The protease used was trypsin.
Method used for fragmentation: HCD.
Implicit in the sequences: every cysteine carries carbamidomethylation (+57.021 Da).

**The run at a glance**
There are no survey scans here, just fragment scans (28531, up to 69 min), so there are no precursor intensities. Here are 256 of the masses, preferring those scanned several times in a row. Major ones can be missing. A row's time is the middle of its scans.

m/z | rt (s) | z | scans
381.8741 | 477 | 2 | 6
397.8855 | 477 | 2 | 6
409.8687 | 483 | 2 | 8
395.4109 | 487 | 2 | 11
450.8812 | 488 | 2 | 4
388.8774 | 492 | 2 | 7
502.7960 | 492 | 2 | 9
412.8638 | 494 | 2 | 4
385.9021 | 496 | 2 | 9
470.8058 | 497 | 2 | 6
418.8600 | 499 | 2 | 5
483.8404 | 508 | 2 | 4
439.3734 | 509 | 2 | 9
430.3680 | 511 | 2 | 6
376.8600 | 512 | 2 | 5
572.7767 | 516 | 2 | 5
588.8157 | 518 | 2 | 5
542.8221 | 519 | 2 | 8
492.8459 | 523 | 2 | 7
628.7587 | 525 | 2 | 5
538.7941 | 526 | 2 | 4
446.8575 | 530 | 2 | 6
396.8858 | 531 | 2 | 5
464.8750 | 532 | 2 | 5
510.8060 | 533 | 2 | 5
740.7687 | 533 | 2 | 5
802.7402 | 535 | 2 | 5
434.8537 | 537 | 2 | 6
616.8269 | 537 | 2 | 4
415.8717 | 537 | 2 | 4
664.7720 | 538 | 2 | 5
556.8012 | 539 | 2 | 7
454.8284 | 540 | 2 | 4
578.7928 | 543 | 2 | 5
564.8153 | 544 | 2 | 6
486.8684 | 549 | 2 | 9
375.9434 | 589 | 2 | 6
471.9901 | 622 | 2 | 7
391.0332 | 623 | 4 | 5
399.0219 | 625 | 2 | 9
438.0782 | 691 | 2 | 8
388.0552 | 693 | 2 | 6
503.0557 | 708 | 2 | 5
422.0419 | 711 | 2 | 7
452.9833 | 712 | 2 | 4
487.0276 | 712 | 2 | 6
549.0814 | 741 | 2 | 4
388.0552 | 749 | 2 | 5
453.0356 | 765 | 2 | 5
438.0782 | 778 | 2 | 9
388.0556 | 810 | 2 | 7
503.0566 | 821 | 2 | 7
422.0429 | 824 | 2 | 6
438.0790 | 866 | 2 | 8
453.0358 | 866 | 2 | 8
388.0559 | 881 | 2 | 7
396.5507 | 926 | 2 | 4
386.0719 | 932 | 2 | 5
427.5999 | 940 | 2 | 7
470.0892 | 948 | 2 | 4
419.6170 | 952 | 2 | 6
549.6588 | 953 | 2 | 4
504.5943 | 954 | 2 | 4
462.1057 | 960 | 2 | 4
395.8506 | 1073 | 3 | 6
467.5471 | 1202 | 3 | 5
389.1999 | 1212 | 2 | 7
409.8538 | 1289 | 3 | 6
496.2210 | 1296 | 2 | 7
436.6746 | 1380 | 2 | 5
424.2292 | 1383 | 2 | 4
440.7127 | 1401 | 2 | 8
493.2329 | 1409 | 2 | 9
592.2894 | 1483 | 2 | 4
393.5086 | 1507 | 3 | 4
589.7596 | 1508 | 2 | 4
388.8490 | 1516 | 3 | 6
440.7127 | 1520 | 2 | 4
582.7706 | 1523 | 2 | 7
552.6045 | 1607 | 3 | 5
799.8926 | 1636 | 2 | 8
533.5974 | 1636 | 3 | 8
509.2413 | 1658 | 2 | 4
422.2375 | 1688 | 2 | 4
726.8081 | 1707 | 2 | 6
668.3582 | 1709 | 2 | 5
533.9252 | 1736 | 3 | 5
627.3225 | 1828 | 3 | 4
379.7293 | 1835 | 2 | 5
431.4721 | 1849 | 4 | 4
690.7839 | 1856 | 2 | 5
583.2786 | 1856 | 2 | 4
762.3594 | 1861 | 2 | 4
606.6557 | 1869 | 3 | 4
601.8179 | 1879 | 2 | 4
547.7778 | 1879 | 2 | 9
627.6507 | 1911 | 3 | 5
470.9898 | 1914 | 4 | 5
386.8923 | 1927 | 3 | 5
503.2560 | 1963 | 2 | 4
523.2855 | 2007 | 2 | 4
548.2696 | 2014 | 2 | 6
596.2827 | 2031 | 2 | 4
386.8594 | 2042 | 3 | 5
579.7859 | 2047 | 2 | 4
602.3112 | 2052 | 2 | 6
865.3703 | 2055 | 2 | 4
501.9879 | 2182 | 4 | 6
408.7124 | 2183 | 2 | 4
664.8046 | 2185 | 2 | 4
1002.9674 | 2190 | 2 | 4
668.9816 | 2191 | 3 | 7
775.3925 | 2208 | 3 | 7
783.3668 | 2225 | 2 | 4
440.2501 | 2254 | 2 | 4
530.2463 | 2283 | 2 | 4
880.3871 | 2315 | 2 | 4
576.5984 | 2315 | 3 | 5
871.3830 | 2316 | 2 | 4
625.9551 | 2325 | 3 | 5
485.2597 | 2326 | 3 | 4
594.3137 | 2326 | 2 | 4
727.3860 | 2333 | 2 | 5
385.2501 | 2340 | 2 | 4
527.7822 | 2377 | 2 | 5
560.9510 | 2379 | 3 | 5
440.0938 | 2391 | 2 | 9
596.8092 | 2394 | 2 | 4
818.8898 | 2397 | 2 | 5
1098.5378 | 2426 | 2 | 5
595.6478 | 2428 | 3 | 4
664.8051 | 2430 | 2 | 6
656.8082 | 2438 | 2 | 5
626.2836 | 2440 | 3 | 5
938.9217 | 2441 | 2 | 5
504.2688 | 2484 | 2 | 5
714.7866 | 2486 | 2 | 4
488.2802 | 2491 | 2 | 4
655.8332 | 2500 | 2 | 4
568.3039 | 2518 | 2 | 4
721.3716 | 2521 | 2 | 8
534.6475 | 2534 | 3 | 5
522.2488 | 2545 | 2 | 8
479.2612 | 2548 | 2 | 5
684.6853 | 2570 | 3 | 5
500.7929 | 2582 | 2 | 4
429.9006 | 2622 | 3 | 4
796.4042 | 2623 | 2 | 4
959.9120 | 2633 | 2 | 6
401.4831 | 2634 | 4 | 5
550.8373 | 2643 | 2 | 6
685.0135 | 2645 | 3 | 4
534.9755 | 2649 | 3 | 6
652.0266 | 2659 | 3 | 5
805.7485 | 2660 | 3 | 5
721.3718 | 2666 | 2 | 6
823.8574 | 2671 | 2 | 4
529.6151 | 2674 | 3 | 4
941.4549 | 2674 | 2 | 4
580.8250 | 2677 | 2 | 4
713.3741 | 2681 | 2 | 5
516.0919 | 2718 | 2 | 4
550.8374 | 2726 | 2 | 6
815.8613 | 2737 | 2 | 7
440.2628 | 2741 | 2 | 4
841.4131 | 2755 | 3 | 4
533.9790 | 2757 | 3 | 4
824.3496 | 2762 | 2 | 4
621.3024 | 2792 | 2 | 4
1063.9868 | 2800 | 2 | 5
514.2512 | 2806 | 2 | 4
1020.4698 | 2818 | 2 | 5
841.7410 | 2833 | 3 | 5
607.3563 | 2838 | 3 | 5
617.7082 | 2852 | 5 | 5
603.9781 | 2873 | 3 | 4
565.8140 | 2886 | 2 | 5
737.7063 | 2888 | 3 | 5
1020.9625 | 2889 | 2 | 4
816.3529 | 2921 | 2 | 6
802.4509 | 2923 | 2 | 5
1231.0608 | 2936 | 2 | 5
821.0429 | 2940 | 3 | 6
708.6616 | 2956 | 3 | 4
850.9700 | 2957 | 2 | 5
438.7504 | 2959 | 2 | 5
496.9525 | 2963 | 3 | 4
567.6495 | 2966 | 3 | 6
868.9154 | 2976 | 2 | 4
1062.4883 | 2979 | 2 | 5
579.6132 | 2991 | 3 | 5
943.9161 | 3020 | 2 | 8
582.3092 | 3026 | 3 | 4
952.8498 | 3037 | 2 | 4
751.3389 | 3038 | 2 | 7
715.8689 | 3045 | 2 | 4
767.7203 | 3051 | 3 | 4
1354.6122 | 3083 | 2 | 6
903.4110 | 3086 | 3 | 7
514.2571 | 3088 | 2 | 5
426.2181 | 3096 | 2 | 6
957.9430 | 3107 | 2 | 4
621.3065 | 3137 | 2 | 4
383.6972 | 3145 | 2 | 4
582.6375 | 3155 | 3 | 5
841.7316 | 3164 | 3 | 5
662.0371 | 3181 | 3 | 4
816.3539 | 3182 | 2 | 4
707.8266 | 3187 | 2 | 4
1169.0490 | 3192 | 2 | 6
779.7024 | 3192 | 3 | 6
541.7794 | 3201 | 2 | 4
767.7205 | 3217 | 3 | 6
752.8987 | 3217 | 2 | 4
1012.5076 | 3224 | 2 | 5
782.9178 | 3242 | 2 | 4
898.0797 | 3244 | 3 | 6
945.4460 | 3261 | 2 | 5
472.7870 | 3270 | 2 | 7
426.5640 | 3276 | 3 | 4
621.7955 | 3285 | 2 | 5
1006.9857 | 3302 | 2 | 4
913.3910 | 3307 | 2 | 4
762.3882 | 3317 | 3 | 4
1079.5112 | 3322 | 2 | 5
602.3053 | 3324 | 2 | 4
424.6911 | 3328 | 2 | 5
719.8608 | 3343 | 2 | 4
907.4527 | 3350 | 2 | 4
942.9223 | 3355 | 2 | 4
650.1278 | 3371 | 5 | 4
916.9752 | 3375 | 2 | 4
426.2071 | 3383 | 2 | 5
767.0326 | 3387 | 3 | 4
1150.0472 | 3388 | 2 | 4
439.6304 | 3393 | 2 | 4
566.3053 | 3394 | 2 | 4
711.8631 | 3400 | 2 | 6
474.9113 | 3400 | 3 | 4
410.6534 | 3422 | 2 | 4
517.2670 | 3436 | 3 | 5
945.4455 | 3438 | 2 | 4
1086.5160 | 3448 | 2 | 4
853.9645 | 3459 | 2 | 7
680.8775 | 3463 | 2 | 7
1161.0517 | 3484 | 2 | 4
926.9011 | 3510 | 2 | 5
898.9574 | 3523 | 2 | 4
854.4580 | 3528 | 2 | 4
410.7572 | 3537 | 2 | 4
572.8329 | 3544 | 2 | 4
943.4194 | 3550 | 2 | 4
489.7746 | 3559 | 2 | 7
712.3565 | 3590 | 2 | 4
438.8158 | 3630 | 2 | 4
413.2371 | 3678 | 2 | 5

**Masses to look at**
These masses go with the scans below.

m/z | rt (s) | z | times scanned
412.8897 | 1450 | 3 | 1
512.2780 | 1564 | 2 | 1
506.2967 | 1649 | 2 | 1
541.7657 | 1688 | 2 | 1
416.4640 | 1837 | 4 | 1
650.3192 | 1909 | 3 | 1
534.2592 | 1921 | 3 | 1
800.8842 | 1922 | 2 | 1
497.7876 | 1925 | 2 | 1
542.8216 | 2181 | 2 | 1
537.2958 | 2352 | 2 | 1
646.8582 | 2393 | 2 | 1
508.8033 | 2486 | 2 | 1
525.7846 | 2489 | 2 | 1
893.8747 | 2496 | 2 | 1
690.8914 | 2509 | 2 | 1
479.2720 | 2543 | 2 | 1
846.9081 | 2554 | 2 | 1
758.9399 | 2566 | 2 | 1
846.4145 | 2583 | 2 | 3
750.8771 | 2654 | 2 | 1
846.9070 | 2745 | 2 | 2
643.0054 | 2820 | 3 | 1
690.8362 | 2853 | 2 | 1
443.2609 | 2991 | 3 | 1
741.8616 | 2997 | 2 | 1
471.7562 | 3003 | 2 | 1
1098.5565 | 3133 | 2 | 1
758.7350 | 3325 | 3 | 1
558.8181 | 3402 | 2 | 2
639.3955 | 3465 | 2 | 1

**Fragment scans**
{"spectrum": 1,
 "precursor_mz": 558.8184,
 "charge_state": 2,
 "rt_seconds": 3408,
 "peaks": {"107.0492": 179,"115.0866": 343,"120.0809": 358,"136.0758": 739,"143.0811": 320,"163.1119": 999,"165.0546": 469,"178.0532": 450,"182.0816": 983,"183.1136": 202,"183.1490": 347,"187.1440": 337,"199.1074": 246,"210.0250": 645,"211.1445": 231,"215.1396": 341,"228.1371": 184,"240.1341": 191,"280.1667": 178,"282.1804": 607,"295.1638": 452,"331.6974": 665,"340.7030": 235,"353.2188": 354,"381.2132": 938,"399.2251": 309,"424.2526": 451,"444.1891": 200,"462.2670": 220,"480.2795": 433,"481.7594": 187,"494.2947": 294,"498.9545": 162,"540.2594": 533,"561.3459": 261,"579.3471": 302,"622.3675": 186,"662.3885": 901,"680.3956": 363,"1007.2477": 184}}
Best match: AAPLAPTVTIY
Confidence in the match: almost certain
Annotated peaks: y1 182.0816, imm(Y) 136.0758, int APL 282.1804, y2 295.1638, b5 424.2526, int PLAPT 480.2795, b4 353.2188, a2 115.0866, b2 143.0811, int PTVT 399.2251, int PLAPTV 579.3471, b3 240.1341, b7 622.3675

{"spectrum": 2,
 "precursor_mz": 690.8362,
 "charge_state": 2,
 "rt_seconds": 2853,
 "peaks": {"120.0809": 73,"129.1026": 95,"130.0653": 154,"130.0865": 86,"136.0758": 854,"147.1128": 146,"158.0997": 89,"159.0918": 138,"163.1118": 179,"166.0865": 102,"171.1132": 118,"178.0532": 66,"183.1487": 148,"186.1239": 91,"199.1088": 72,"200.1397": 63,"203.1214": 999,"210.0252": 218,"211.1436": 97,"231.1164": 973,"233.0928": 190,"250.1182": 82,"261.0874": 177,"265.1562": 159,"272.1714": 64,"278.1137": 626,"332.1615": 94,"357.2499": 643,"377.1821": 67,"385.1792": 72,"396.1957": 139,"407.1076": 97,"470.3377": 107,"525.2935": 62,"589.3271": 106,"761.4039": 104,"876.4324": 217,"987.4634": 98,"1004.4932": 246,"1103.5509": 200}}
Best match: YNVQDCMLPIK
Confidence in the match: almost certain
Annotated peaks: imm(Y) 136.0758, y3 357.2499, b2 278.1137, y8 1004.4932, y7 876.4324, y9 1103.5509, b2-17 261.0874, int LP-28 183.1487, y1 147.1128, y4 470.3377, y6 761.4039, y8-17 987.4634, int DCM 407.1076, int LP 211.1436, y1-18 129.1026, y1-17 130.0865, a2 250.1182, b3 377.1821

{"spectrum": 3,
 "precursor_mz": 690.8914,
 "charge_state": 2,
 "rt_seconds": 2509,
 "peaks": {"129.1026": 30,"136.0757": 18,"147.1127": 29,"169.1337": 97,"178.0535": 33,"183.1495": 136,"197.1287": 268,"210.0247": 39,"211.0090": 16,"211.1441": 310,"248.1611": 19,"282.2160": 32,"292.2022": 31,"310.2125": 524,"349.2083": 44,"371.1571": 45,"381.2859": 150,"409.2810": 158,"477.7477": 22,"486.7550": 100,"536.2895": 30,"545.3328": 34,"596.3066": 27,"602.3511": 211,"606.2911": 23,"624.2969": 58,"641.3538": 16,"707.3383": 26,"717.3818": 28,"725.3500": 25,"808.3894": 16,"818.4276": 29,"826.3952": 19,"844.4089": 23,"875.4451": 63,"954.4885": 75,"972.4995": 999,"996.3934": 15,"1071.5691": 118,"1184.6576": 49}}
Best match: VPIVPGTDGPVTTK
Confidence in the match: almost certain
Annotated peaks: y10 972.4995, b3 310.2125, int PI 211.1441, b2 197.1287, y6 602.3511, b4 409.2810, a4 381.2859, int PI-28 183.1495, y11 1071.5691, y10^2 486.7550, a2 169.1337, y10-18 954.4885, y9 875.4451, y12 1184.6576, int PGTD 371.1571, y3 349.2083, y5 545.3328, a3 282.2160, b3-18 292.2022, y1-18 129.1026, y11^2 536.2895, y8 818.4276, y1 147.1127, y7 717.3818, y10-18^2 477.7477, y2 248.1611, y13^2 641.3538

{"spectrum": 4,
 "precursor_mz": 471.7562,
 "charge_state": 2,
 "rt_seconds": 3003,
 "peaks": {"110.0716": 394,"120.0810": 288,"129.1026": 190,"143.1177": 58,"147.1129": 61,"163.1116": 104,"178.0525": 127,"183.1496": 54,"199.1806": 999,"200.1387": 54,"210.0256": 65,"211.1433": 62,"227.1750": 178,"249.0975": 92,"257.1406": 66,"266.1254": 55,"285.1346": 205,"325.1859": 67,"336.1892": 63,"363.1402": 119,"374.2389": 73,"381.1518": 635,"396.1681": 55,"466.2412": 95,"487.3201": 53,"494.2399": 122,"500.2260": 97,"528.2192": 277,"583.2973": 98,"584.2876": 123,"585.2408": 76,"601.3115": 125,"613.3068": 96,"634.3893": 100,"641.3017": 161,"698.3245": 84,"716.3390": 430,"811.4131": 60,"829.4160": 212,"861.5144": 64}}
Best match: LLDQHFGL
Confidence in the match: almost certain
Annotated peaks: a2 199.1806, int DQH 381.1518, y6 716.3390, imm(H) 110.0716, imm(F) 120.0810, int DQHF 528.2192, y7 829.4160, int HF 285.1346, b2 227.1750, y5 601.3115, y5-17 584.2876, int LDQH 494.2399, y6-18 698.3245, int HF-28 257.1406, y3 336.1892, b7 811.4131, int QH 266.1254

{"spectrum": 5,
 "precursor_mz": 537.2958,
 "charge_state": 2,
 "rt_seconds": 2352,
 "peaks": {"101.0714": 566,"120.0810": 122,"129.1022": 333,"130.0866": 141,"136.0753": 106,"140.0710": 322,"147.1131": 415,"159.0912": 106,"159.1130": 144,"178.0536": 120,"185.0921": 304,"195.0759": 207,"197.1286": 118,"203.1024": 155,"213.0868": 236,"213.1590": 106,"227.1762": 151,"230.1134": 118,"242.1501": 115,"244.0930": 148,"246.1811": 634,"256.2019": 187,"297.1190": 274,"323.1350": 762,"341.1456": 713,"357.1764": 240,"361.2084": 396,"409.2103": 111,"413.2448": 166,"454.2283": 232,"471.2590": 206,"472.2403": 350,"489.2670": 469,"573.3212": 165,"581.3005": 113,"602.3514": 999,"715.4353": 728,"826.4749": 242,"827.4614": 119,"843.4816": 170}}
Best match: ETQLLQDVK
Confidence in the match: almost certain
Annotated peaks: y5 602.3514, y6 715.4353, b3-18 341.1456, y2 246.1811, imm(Q) 101.0714, y4 489.2670, y1 147.1131, y3 361.2084, b4 472.2403, y1-18 129.1022, y7-17 826.4749, int LQD 357.1764, b2-18 213.0868, b4-18 454.2283, y4-18 471.2590, y7-18^2 413.2448, a2 203.1024, int LL 227.1762, int QD 244.0930, y1-17 130.0866, int TQ 230.1134, int QL 242.1501

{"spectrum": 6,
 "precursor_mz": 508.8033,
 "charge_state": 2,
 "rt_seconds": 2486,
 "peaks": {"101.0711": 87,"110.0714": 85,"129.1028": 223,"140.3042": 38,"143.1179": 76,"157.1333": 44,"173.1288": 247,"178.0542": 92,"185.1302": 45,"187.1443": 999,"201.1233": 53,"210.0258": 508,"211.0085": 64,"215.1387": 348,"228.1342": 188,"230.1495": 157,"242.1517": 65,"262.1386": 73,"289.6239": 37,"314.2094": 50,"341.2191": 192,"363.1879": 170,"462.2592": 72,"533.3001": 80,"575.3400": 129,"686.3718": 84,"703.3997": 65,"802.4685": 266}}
Best match: TIVQIVTKD
Confidence in the match: almost certain
Annotated peaks: a2 187.1443, b2 215.1387, y7 802.4685, int VT-28 173.1288, int IVQ 341.2191, int VQ 228.1342, y3 363.1879, int TK 230.1495, y5 575.3400, imm(Q) 101.0711, y6-17 686.3718, y2 262.1386, y4 462.2592, int QI 242.1517, y6 703.3997, int VT 201.1233, b3 314.2094

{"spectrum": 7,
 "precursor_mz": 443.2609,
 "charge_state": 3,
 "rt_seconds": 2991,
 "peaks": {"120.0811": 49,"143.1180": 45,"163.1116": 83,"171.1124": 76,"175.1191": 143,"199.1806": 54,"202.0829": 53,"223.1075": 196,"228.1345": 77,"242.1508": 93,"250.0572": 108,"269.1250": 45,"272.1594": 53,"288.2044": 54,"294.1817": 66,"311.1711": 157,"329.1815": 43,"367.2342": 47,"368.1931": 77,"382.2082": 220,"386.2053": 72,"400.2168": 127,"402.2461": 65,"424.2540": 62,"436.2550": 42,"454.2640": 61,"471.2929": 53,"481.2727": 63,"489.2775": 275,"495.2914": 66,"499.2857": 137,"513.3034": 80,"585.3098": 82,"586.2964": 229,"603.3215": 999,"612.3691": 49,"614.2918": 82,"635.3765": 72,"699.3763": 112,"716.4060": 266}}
Best match: LGAVSALINSNLR
Confidence in the match: almost certain
Annotated peaks: y5 603.3215, y4 489.2775, y6 716.4060, y5-17 586.2964, y1 175.1191, b6 499.2857, y6-17 699.3763, b3 242.1508, y5-18 585.3098, int IN 228.1345, b2 171.1124, y3 402.2461, b6-18 481.2727, y2 288.2044, int NS 202.0829, a6 471.2929, int SAL 272.1594, b7 612.3691, a2 143.1180, int AVSA 329.1815

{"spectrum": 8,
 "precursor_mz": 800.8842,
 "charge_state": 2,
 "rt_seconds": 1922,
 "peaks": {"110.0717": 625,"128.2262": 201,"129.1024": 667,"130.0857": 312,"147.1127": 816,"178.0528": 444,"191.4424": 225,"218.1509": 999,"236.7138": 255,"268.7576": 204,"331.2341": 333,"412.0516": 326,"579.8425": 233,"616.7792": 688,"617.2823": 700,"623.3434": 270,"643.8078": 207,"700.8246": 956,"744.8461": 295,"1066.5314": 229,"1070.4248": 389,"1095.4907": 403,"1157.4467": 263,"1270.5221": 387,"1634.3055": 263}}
Best match: ISPAHDQNDYEIAK
Confidence in the match: almost certain
Annotated peaks: y2 218.1509, y12^2 700.8246, y1 147.1127, y10^2 iso1 617.2823, y10^2 616.7792, y1-18 129.1024, imm(H) 110.0717, y9 1095.4907, b11 1270.5221, y3 331.2341, y1-17 130.0857, y5 623.3434

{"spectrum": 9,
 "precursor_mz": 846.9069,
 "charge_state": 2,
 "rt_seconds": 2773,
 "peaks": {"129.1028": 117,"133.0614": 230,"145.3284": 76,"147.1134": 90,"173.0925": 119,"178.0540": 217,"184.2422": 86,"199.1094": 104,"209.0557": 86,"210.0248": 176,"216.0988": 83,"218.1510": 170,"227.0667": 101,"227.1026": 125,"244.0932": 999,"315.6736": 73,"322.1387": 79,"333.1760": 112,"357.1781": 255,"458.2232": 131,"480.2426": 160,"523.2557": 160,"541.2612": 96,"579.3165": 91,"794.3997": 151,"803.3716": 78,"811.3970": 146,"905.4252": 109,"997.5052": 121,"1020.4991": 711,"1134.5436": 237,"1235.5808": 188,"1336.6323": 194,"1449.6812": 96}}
Best match: N[+0.9840]QLTTNPENTVFDAK
Confidence in the match: highly likely
Other contenders: NQ[+0.9840]LTTNPENTVFDAK (less likely)
Too few site-determining ions to place the modification firmly.
Annotated peaks under the best match: b2 244.0932, y9 1020.4991, b3 357.1781, y10 1134.5436, y12 1336.6323, y11 1235.5808, y2 218.1510, y4 480.2426, y7 794.3997, b4 458.2232, int PE 227.1026, y1-18 129.1028, y3 333.1760, y8-18 905.4252, int PE-28 199.1094, b2-17 227.0667, b5-18 541.2612, y5 579.3165, y1 147.1134, a2 216.0988

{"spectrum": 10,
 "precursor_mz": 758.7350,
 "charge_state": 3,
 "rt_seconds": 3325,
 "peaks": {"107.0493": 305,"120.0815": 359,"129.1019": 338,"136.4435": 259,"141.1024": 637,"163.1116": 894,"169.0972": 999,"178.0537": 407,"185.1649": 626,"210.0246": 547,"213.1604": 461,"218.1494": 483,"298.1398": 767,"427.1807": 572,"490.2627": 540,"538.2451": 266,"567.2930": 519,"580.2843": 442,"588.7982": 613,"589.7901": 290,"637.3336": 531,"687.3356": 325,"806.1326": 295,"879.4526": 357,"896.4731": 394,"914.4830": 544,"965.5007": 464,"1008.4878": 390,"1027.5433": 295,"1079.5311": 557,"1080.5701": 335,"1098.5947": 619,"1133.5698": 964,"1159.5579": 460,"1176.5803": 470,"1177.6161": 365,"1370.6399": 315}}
Best match: VLEDKELSLAPAEELFDR[+0.9840]AK
Confidence in the match: about even
Annotated peaks: int AP 169.0972, int PAE 298.1398, int AP-28 141.1024, a2 185.1649, b10 1098.5947, y10^2 588.7982, int PAEE 427.1807, y9 1079.5311, b8 914.4830, y4 490.2627, y5 637.3336, y2 218.1494, y10 1176.5803, b2 213.1604, y10-17 1159.5579, y10-17^2 580.2843, b8-18 896.4731, y8 1008.4878, imm(F) 120.0815, y7 879.4526, y1-18 129.1019, int PAEELF 687.3356

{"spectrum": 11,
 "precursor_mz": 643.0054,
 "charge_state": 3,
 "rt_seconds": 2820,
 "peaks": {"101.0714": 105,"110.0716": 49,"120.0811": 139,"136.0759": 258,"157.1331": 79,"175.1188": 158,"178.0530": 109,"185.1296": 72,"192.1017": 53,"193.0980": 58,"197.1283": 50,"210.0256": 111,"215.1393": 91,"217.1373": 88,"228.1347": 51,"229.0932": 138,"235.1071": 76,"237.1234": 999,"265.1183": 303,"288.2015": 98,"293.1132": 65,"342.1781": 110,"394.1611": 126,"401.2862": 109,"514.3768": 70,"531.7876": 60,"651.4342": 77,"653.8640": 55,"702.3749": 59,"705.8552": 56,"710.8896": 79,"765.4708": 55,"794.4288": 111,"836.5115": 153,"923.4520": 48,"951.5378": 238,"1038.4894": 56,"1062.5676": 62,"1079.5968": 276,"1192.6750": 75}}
Best match: TYEINNLQDANHLIIR
Confidence in the match: almost certain
Annotated peaks: a2 237.1234, b2 265.1183, y9 1079.5968, imm(Y) 136.0759, y8 951.5378, y1 175.1188, y7 836.5115, int NN 229.0932, b3 394.1611, int INN 342.1781, y3 401.2862, imm(Q) 101.0714, y2 288.2015, y12^2 710.8896, y5 651.4342, y10 1192.6750, y4 514.3768, int YE 293.1132, y9-17 1062.5676, y9-17^2 531.7876, y12-17^2 702.3749, y6 765.4708, y11^2 653.8640, int IN 228.1347, imm(H) 110.0716

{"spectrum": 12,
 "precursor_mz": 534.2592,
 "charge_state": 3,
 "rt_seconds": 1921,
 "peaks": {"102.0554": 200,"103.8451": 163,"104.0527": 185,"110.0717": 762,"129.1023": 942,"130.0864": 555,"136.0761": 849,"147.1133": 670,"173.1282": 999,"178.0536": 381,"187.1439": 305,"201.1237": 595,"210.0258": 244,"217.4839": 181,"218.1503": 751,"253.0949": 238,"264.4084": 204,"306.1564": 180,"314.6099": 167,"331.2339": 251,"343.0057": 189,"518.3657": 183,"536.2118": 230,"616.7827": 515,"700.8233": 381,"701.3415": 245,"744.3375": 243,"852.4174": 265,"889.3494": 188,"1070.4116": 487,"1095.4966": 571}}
Same neutral mass as scan 8, at another charge and at about the same time. Recurring here: scan 8's y1, y2, y3, y9, y10^2 and y12^2.
Best match: ISPAHDQNDYEIAK
Confidence in the match: almost certain
Annotated peaks: a2 173.1282, y1-18 129.1023, imm(Y) 136.0761, imm(H) 110.0717, y2 218.1503, y1 147.1133, b2 201.1237, y9 1095.4966, y1-17 130.0864, y10^2 616.7827, y12^2 700.8233, y7 852.4174, y3 331.2339, y13^2 744.3375, int HD 253.0949, imm(E) 102.0554, int PAH 306.1564

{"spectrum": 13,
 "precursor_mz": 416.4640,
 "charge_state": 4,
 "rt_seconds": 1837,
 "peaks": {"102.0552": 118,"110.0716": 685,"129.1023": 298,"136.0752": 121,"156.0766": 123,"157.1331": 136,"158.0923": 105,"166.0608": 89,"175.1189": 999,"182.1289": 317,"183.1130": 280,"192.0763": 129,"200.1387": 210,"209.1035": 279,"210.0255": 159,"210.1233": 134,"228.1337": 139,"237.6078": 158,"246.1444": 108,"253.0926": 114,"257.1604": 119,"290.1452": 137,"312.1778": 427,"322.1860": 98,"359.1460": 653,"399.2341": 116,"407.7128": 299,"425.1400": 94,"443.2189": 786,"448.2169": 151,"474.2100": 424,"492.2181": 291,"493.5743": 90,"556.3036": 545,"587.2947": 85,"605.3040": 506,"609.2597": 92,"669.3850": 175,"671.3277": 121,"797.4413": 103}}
Best match: LAHN[+0.9840]GDKEQILMHR
Confidence in the match: highly likely
Annotated peaks: y1 175.1189, y3 443.2189, imm(H) 110.0716, y4 556.3036, y10-17^2 605.3040, y2 312.1778, int AH 209.1035, y5 669.3850, a2 157.1331, y11^2 671.3277, imm(E) 102.0552, int HN[+0.9840] 253.0926, y1-17 158.0923, y6 797.4413, b3 322.1860, int HN[+0.9840]GD 425.1400, b6 609.2597, y12^3 493.5743

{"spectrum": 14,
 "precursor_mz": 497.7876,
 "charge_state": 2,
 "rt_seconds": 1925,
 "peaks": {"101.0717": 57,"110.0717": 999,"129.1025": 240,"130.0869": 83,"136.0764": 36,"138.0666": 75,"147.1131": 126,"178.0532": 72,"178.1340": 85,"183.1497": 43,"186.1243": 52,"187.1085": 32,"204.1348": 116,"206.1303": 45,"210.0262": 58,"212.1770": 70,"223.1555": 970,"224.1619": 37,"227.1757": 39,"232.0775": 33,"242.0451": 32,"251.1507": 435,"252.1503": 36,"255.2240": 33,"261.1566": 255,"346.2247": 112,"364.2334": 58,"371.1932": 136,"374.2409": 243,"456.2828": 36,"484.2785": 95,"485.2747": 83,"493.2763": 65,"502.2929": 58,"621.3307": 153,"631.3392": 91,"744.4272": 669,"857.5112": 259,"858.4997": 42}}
Best match: HIIEQLGGK
Confidence in the match: almost certain
Annotated peaks: imm(H) 110.0717, a2 223.1555, y7 744.4272, b2 251.1507, y8 857.5112, y3 261.1566, y4 374.2409, y1-18 129.1025, b5 621.3307, int IEQ 371.1932, y1 147.1131, y2 204.1348, b3-18 346.2247, int IIEQ 484.2785, y6 631.3392, y1-17 130.0869, y5-17 485.2747, b4 493.2763, b3 364.2334, imm(Q) 101.0717, y2-18 186.1243, int II 227.1757, y2-17 187.1085

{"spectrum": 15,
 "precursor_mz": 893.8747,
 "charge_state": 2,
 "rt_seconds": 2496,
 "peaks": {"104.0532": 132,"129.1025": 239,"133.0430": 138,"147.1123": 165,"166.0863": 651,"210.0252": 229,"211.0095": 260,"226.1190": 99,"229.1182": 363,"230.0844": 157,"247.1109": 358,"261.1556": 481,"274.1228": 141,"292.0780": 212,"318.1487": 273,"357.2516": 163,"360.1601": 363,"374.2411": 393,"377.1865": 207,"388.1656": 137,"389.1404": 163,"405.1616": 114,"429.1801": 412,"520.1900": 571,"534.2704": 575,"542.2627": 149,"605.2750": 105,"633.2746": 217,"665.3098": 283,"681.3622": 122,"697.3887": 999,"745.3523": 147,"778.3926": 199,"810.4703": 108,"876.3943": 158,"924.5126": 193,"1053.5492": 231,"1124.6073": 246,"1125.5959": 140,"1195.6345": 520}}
Best match: no confident match

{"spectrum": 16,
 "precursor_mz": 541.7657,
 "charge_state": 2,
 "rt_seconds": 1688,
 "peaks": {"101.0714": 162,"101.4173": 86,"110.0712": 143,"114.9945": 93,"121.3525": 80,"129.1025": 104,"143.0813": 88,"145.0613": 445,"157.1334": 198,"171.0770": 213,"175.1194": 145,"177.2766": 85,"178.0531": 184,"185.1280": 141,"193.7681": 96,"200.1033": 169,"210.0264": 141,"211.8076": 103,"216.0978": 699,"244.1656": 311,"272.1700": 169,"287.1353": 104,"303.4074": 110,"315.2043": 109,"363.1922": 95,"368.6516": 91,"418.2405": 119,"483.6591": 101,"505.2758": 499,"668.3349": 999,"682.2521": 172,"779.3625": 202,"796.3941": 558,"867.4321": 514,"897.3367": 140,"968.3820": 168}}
Best match: SGAAQYSSGVR
Confidence in the match: almost certain
Annotated peaks: y6 668.3349, b3 216.0978, y7 796.3941, y8 867.4321, y5 505.2758, b2 145.0613, y7-17 779.3625, int AQ 200.1033, imm(Q) 101.0714, y1 175.1194, y4 418.2405, b4 287.1353, int AA 143.0813

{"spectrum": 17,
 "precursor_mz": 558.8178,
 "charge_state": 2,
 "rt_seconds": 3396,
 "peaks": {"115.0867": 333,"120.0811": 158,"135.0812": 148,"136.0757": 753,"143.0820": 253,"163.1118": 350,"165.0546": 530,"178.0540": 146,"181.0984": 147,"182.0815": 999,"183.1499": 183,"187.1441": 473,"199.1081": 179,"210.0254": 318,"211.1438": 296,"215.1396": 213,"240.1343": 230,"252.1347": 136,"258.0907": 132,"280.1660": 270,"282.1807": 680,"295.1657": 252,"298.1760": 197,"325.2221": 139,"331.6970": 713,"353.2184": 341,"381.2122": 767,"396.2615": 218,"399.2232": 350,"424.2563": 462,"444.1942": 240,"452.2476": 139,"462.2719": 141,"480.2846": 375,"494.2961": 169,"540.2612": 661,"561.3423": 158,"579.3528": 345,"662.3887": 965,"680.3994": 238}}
The same precursor as scan 1 and at about the same time. Shared peaks include that scan's b2, b3, b4, b5, y1 and y2.
Best match: AAPLAPTVTIY
Confidence in the match: almost certain
Annotated peaks: y1 182.0815, imm(Y) 136.0757, int APL 282.1807, b5 424.2563, int PLAPT 480.2846, int PTVT 399.2232, int PLAPTV 579.3528, b4 353.2184, a2 115.0867, int PTV-18 280.1660, b2 143.0820, y2 295.1657, b3 240.1343, a5 396.2615, int PTV 298.1760, a4 325.2221

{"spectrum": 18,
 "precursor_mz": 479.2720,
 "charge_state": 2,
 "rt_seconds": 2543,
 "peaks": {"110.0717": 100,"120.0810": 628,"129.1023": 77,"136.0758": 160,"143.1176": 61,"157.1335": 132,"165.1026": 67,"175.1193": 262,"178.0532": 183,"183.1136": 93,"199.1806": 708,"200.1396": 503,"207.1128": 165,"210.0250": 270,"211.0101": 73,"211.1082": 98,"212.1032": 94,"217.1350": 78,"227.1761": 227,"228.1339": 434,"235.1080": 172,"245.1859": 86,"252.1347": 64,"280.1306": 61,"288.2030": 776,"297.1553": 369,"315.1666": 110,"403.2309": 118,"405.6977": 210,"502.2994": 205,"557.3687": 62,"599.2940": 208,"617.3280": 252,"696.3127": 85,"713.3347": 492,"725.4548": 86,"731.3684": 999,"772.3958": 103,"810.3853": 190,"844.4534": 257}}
Best match: LLNDVDLR
Confidence in the match: almost certain
Annotated peaks: y6 731.3684, y2 288.2030, a2 199.1806, int LN-28 200.1396, int LN 228.1339, y1 175.1193, y7 844.4534, y5 617.3280, b2 227.1761, y4 502.2994, y3 403.2309

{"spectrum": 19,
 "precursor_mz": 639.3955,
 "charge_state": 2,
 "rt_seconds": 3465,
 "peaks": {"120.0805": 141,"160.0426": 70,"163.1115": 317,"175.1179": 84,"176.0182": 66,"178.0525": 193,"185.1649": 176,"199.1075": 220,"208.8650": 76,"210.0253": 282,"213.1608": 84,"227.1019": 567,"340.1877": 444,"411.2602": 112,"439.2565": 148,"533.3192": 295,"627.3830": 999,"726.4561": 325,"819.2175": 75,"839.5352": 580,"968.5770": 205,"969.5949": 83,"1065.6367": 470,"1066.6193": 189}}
Best match: VLPEIVPILER
Confidence in the match: almost certain
Annotated peaks: y5 627.3830, y7 839.5352, int PE 227.1019, y9 1065.6367, int LPE 340.1877, y6 726.4561, y9^2 533.3192, int PE-28 199.1075, y8 968.5770, a2 185.1649, b4 439.2565, y7-18^2 411.2602, b2 213.1608, y1 175.1179

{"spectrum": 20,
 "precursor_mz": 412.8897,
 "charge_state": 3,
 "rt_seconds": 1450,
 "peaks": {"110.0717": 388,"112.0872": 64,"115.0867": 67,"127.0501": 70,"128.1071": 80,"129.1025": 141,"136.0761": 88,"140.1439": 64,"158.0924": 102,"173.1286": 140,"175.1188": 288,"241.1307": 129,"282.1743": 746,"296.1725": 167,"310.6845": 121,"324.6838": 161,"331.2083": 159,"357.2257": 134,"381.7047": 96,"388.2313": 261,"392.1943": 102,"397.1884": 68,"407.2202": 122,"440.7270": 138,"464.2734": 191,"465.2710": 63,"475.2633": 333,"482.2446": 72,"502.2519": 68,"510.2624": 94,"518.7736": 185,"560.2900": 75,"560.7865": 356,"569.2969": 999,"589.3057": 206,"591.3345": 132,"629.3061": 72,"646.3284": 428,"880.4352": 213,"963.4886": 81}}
Best match: VTRPHGNSGGVR
Confidence in the match: almost certain
Annotated peaks: y11^2 569.2969, y7 646.3284, imm(H) 110.0717, y11-17^2 560.7865, y5 475.2633, y1 175.1188, y4 388.2313, y9 880.4352, y6 589.3057, y10^2 518.7736, b5^2 296.1725, b6^2 324.6838, y3 331.2083, a2 173.1286, y9^2 440.7270, b3 357.2257, b5 591.3345, precursor-17^3 407.2202, y1-17 158.0924, y8^2 392.1943, b7^2 381.7047, y10-17^2 510.2624, b10 963.4886, y11-18^2 560.2900, y7-17 629.3061, b10^2 482.2446, imm(R-17) 112.0872

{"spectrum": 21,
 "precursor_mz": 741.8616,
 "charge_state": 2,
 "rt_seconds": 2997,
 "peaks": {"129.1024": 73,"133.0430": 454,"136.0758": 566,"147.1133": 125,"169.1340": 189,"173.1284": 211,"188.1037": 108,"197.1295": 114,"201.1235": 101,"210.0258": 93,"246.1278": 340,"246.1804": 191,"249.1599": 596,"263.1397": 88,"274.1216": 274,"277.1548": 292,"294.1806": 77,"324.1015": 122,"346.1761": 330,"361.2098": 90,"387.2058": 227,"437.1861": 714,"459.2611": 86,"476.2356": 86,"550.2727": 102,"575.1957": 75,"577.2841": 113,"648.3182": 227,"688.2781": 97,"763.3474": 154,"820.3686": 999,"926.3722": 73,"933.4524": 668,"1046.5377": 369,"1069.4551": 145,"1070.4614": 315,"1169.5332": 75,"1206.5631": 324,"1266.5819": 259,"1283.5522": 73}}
Best match: LYCLLGDATDDVK
Confidence in the match: almost certain
Annotated peaks: y8 820.3686, b3 437.1861, y9 933.4524, a2 249.1599, imm(Y) 136.0758, imm(C(cam)) 133.0430, y10 1046.5377, int CL-28 246.1278, y11 1206.5631, b2 277.1548, int CL 274.1216, y6 648.3182, int CLL 387.2058, y2 246.1804, y7 763.3474, y1 147.1133, int YC 324.1015, y5 577.2841, b4 550.2727, y3 361.2098, y4 476.2356, y1-18 129.1024

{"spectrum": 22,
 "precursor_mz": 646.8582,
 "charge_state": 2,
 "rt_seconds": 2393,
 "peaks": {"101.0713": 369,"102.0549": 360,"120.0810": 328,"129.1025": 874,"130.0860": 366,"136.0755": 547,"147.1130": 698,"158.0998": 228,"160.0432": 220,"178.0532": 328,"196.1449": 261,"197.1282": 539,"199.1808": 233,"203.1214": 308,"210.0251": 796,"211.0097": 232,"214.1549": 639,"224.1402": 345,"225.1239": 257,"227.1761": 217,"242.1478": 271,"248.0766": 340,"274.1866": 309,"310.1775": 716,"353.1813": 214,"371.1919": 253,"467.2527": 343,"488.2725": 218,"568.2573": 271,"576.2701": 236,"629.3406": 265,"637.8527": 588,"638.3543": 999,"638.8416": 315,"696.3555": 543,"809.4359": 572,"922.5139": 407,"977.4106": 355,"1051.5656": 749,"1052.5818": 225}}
Best match: QLELLKEEYK
Confidence in the match: almost certain
Annotated peaks: precursor-17^2 638.3543, y1-18 129.1025, y8 1051.5656, y2 310.1775, y1 147.1130, a2 214.1549, precursor-18^2 637.8527, y6 809.4359, imm(Y) 136.0755, y5 696.3555, y7 922.5139, a1 101.0713, y1-17 130.0860, imm(E) 102.0549, b2-18 224.1402, b4-17 467.2527, y4 568.2573, b2 242.1478, b2-17 225.1239, b3 371.1919, int LL-28 199.1808, int LL 227.1761, b3-18 353.1813

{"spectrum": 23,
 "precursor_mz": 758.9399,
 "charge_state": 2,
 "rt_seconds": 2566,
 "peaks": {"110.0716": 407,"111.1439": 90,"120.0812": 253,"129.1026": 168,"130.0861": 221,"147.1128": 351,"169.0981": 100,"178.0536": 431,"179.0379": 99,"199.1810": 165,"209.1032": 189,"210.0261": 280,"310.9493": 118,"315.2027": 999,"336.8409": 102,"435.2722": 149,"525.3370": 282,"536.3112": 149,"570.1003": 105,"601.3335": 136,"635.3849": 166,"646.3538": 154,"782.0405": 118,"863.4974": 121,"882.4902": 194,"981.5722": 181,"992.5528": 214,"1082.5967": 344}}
Best match: LLAHTVLDEPLPAK
Confidence in the match: almost certain
Annotated peaks: y3 315.2027, imm(H) 110.0716, y1 147.1128, y10 1082.5967, y5 525.3370, y1-17 130.0861, b9 992.5528, y8 882.4902, int AH 209.1032, y9 981.5722, y1-18 129.1026, b6 635.3849, a2 199.1810, b4 435.2722, b5 536.3112, y11-18^2 601.3335, b8 863.4974, int PA 169.0981

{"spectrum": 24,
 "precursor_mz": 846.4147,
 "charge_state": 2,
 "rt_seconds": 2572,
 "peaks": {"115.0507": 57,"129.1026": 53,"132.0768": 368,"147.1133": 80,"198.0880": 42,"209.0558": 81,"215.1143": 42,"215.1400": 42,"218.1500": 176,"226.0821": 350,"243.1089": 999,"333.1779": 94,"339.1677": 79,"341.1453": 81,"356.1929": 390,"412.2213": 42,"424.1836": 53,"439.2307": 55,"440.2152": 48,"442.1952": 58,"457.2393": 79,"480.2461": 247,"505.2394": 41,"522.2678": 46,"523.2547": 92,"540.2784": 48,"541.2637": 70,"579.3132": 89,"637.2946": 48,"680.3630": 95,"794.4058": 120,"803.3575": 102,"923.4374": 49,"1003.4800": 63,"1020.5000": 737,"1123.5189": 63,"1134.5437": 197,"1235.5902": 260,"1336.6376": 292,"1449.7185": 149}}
Relative to scan 9, the neutral mass is about 0.98 Da lighter. Recurring here: scan 9's y3, y4, y5, y7, y9, y10, y11 and y12. Shifted by that mass: scan 9's b2 to 243.1089, b3 to 356.1929, b4 to 457.2393.
Best match: NQLTTNPENTVFDAK
Confidence in the match: almost certain
Annotated peaks: b2 243.1089, y9 1020.5000, b3 356.1929, b2-17 226.0821, y12 1336.6376, y11 1235.5902, y4 480.2461, y10 1134.5437, y2 218.1500, y13 1449.7185, y7 794.4058, y6 680.3630, y3 333.1779, y5 579.3132, int NPE 341.1453, y1 147.1133, b3-17 339.1677, b4 457.2393, b5-17 541.2637, y9-17 1003.4800, int TNPE 442.1952, b4-18 439.2307, y1-18 129.1026, b5-18 540.2784, b4-17 440.2152, a2 215.1143, int LT 215.1400

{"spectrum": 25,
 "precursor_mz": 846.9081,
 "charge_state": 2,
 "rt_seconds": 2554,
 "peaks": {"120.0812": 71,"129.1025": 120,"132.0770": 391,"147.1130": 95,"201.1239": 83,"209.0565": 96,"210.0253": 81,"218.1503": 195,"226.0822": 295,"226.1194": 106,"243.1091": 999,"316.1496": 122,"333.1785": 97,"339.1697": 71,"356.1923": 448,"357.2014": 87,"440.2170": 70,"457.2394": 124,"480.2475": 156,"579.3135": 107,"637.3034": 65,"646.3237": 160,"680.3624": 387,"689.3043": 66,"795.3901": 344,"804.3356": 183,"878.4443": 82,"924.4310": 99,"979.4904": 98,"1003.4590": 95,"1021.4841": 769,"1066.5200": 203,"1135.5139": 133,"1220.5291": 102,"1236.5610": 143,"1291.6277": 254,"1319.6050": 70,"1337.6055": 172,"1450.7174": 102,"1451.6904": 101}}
The same precursor as scan 9, but 4 min earlier. A modification may sit on another residue here, which would move the fragments between the two sites. Recurring here: scan 9's y1, y2, y3, y4 and y5.
Best match: NQLTTNPEN[+0.9840]TVFDAK
Confidence in the match: almost certain
Annotated peaks: b2 243.1091, y9 1021.4841, b3 356.1923, y6 680.3624, y7 795.3901, b2-17 226.0822, y2 218.1503, y4 480.2475, y11 1236.5610, y10 1135.5139, b4 457.2394, y3-17 316.1496, y1-18 129.1025, y5 579.3135, y13 1450.7174, y8 924.4310, y3 333.1785, y1 147.1130, y2-17 201.1239, imm(F) 120.0812, b3-17 339.1697, y12-18 1319.6050, b4-17 440.2170

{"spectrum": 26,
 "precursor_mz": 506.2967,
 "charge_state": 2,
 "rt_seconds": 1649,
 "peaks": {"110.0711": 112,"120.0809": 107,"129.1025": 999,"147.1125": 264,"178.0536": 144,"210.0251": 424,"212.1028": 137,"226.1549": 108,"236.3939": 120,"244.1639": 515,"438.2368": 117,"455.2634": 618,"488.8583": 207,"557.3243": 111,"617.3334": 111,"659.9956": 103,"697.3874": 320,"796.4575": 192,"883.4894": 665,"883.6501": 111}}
Best match: KSVLEPNPK
Confidence in the match: almost certain
Annotated peaks: y1-18 129.1025, y8 883.4894, y4 455.2634, y2 244.1639, y6 697.3874, y1 147.1125, y7 796.4575, int PN 212.1028, y4-17 438.2368, b5 557.3243, y2-18 226.1549

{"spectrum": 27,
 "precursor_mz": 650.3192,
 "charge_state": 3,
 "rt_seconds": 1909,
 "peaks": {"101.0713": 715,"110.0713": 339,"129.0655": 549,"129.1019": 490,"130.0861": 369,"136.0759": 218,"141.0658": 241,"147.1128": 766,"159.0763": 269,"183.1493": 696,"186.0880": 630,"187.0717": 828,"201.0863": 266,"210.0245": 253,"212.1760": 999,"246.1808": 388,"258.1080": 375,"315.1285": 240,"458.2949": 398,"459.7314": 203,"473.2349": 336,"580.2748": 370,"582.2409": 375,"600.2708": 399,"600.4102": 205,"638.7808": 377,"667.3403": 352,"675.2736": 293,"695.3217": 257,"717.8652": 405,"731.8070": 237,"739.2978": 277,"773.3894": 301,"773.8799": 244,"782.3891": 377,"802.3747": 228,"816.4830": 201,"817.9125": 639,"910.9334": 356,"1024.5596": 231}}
Best match: GAGEAETGHDAHTDQLLVK
Confidence in the match: almost certain
Annotated peaks: int GE 187.0717, y1 147.1128, a2 101.0713, y15^2 817.9125, b3 186.0880, b2 129.0655, y1-18 129.1019, y13^2 717.8652, y2 246.1808, y14^2 782.3891, int AGE 258.1080, y1-17 130.0861, y17^2 910.9334, y12^2 667.3403, imm(H) 110.0713, y14-18^2 773.3894, b14^2 675.2736, b15^2 739.2978, int TG 159.0763, int EA 201.0863, y14-17^2 773.8799, int TG-18 141.0658, b4 315.1285, y9 1024.5596, y5 600.4102, y7 816.4830

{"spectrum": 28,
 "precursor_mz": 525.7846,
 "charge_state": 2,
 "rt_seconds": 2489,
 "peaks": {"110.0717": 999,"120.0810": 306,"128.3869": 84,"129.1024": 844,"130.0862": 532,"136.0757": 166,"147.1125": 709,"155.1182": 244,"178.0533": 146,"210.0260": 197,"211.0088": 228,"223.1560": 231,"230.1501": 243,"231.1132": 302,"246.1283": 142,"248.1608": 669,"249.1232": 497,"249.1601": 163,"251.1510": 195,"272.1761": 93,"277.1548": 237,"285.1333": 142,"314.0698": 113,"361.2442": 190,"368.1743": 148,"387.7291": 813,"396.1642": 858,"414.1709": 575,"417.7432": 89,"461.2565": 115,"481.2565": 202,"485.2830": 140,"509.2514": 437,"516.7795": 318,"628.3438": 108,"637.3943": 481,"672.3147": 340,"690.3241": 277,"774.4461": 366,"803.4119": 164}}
Best match: EFHIYLTK
Confidence in the match: almost certain
Annotated peaks: imm(H) 110.0717, b3-18 396.1642, y1-18 129.1024, y6^2 387.7291, y1 147.1125, y2 248.1608, b3 414.1709, y1-17 130.0862, a2 249.1232, y5 637.3943, b4-18 509.2514, y6 774.4461, b5-18 672.3147, precursor-18^2 516.7795, imm(F) 120.0810, b5 690.3241, y2-18 230.1501, int IY 277.1548, int HI-28 223.1560, int HI 251.1510, y3 361.2442, imm(Y) 136.0757, b6 803.4119, int IY-28 249.1601, int FH 285.1333, y7^2 461.2565

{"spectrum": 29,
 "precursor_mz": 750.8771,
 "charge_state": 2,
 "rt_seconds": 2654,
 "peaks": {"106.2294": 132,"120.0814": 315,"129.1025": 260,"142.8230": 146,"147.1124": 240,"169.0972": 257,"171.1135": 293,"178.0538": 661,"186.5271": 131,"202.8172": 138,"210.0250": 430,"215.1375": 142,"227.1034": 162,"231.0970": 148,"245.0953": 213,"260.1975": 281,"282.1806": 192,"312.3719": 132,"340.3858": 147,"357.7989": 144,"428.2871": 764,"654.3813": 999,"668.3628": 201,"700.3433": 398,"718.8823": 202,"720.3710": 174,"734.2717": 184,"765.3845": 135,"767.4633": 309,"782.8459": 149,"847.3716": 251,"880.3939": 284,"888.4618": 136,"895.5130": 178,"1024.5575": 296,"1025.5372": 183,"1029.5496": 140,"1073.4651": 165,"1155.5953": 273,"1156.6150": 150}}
Best match: TPM[+15.9949]MEQLPEPAIK
Confidence in the match: highly likely
Other contenders: TPMM[+15.9949]EQLPEPAIK (less likely)
Too few site-determining ions to place the modification firmly.
Annotated peaks under the best match: y6 654.3813, y4 428.2871, y12^2 700.3433, y7 767.4633, y9 1024.5575, a2 171.1135, y2 260.1975, y10 1155.5953, y1-18 129.1025, int PA 169.0972, b7 847.3716, y1 147.1124, int PM[+15.9949] 245.0953, int PAI 282.1806, b6 734.2717, y8 895.5130, b9 1073.4651, int PE 227.1034

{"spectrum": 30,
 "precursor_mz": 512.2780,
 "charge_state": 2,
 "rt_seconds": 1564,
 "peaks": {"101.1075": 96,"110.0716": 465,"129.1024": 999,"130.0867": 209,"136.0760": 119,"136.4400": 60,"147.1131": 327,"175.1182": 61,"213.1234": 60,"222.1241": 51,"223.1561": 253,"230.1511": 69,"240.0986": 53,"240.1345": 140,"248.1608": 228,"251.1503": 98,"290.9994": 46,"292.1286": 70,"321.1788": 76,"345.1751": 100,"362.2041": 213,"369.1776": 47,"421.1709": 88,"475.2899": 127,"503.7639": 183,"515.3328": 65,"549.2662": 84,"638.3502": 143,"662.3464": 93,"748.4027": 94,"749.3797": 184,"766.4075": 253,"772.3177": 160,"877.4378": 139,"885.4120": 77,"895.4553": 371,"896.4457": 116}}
Best match: KEQYLNTK
Confidence in the match: almost certain
Annotated peaks: y1-18 129.1024, y7 895.4553, y1 147.1131, y6 766.4075, y2 248.1608, y3 362.2041, y1-17 130.0867, y6-17 749.3797, precursor-17^2 503.7639, y5 638.3502, b2-18 240.1345, b7 877.4378, y4 475.2899, imm(Y) 136.0760, y3-17 345.1751, a1 101.1075, y6-18 748.4027, b5 662.3464, int EQY 421.1709, b4 549.2662, int QY 292.1286, a2 230.1511, b3-17 369.1776

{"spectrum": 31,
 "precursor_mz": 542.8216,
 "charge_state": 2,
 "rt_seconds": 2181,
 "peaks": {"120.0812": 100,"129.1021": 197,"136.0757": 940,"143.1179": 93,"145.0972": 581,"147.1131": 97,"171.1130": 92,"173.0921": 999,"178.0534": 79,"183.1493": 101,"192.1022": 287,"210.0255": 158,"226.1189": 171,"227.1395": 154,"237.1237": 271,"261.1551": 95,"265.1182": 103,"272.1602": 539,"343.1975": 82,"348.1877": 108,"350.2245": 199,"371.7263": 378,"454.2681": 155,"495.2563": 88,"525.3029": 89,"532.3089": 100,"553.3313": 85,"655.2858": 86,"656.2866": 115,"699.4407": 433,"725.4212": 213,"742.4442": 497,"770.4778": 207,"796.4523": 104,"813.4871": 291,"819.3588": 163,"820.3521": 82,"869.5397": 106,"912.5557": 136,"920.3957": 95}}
Best match: TAVAPIER[+0.9840]VK
Confidence in the match: highly likely
Annotated peaks: b2 173.0921, a2 145.0972, b3 272.1602, y6 742.4442, y6^2 371.7263, y7 813.4871, y6-17 725.4212, y1-18 129.1021, y8 912.5557, y7-17 796.4523, y4 532.3089, y1 147.1131, int AV-28 143.1179, int AV 171.1130, b6 553.3313, b4 343.1975

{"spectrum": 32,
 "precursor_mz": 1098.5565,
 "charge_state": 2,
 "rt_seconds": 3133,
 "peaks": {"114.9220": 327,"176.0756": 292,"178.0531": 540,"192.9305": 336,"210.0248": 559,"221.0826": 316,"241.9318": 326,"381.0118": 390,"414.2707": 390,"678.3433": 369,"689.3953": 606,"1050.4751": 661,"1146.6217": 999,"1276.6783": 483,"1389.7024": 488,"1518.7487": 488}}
Best match: AAALDVHENEPFNVFQGPLK
Confidence in the match: highly likely
Annotated peaks: y10 1146.6217, b10 1050.4751, y6 689.3953, y12 1389.7024, y13 1518.7487, y4 414.2707, b7 678.3433

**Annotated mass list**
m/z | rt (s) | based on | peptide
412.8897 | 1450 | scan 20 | VTRPHGNSGGVR
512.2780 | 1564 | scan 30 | KEQYLNTK
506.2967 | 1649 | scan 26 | KSVLEPNPK
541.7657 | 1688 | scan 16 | SGAAQYSSGVR
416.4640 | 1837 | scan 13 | LAHN[+0.9840]GDKEQILMHR
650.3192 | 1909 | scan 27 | GAGEAETGHDAHTDQLLVK
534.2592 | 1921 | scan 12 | ISPAHDQNDYEIAK
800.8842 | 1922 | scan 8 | ISPAHDQNDYEIAK
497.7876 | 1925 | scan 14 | HIIEQLGGK
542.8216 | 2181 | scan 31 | TAVAPIER[+0.9840]VK
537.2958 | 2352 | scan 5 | ETQLLQDVK
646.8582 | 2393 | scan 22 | QLELLKEEYK
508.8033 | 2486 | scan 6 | TIVQIVTKD
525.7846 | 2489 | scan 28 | EFHIYLTK
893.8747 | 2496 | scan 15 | unknown
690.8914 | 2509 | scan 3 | VPIVPGTDGPVTTK
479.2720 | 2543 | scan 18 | LLNDVDLR
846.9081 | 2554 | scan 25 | NQLTTNPEN[+0.9840]TVFDAK
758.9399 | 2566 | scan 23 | LLAHTVLDEPLPAK
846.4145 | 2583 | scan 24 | NQLTTNPENTVFDAK
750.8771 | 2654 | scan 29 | TPM[+15.9949]MEQLPEPAIK (site uncertain)
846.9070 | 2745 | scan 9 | N[+0.9840]QLTTNPENTVFDAK (site uncertain)
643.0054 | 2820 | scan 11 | TYEINNLQDANHLIIR
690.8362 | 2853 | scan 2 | YNVQDCMLPIK
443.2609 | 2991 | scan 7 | LGAVSALINSNLR
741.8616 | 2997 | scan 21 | LYCLLGDATDDVK
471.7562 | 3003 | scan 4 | LLDQHFGL
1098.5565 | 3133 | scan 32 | AAALDVHENEPFNVFQGPLK
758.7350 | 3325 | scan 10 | VLEDKELSLAPAEELFDR[+0.9840]AK (only a guess)
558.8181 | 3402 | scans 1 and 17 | AAPLAPTVTIY
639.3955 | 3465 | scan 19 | VLPEIVPILER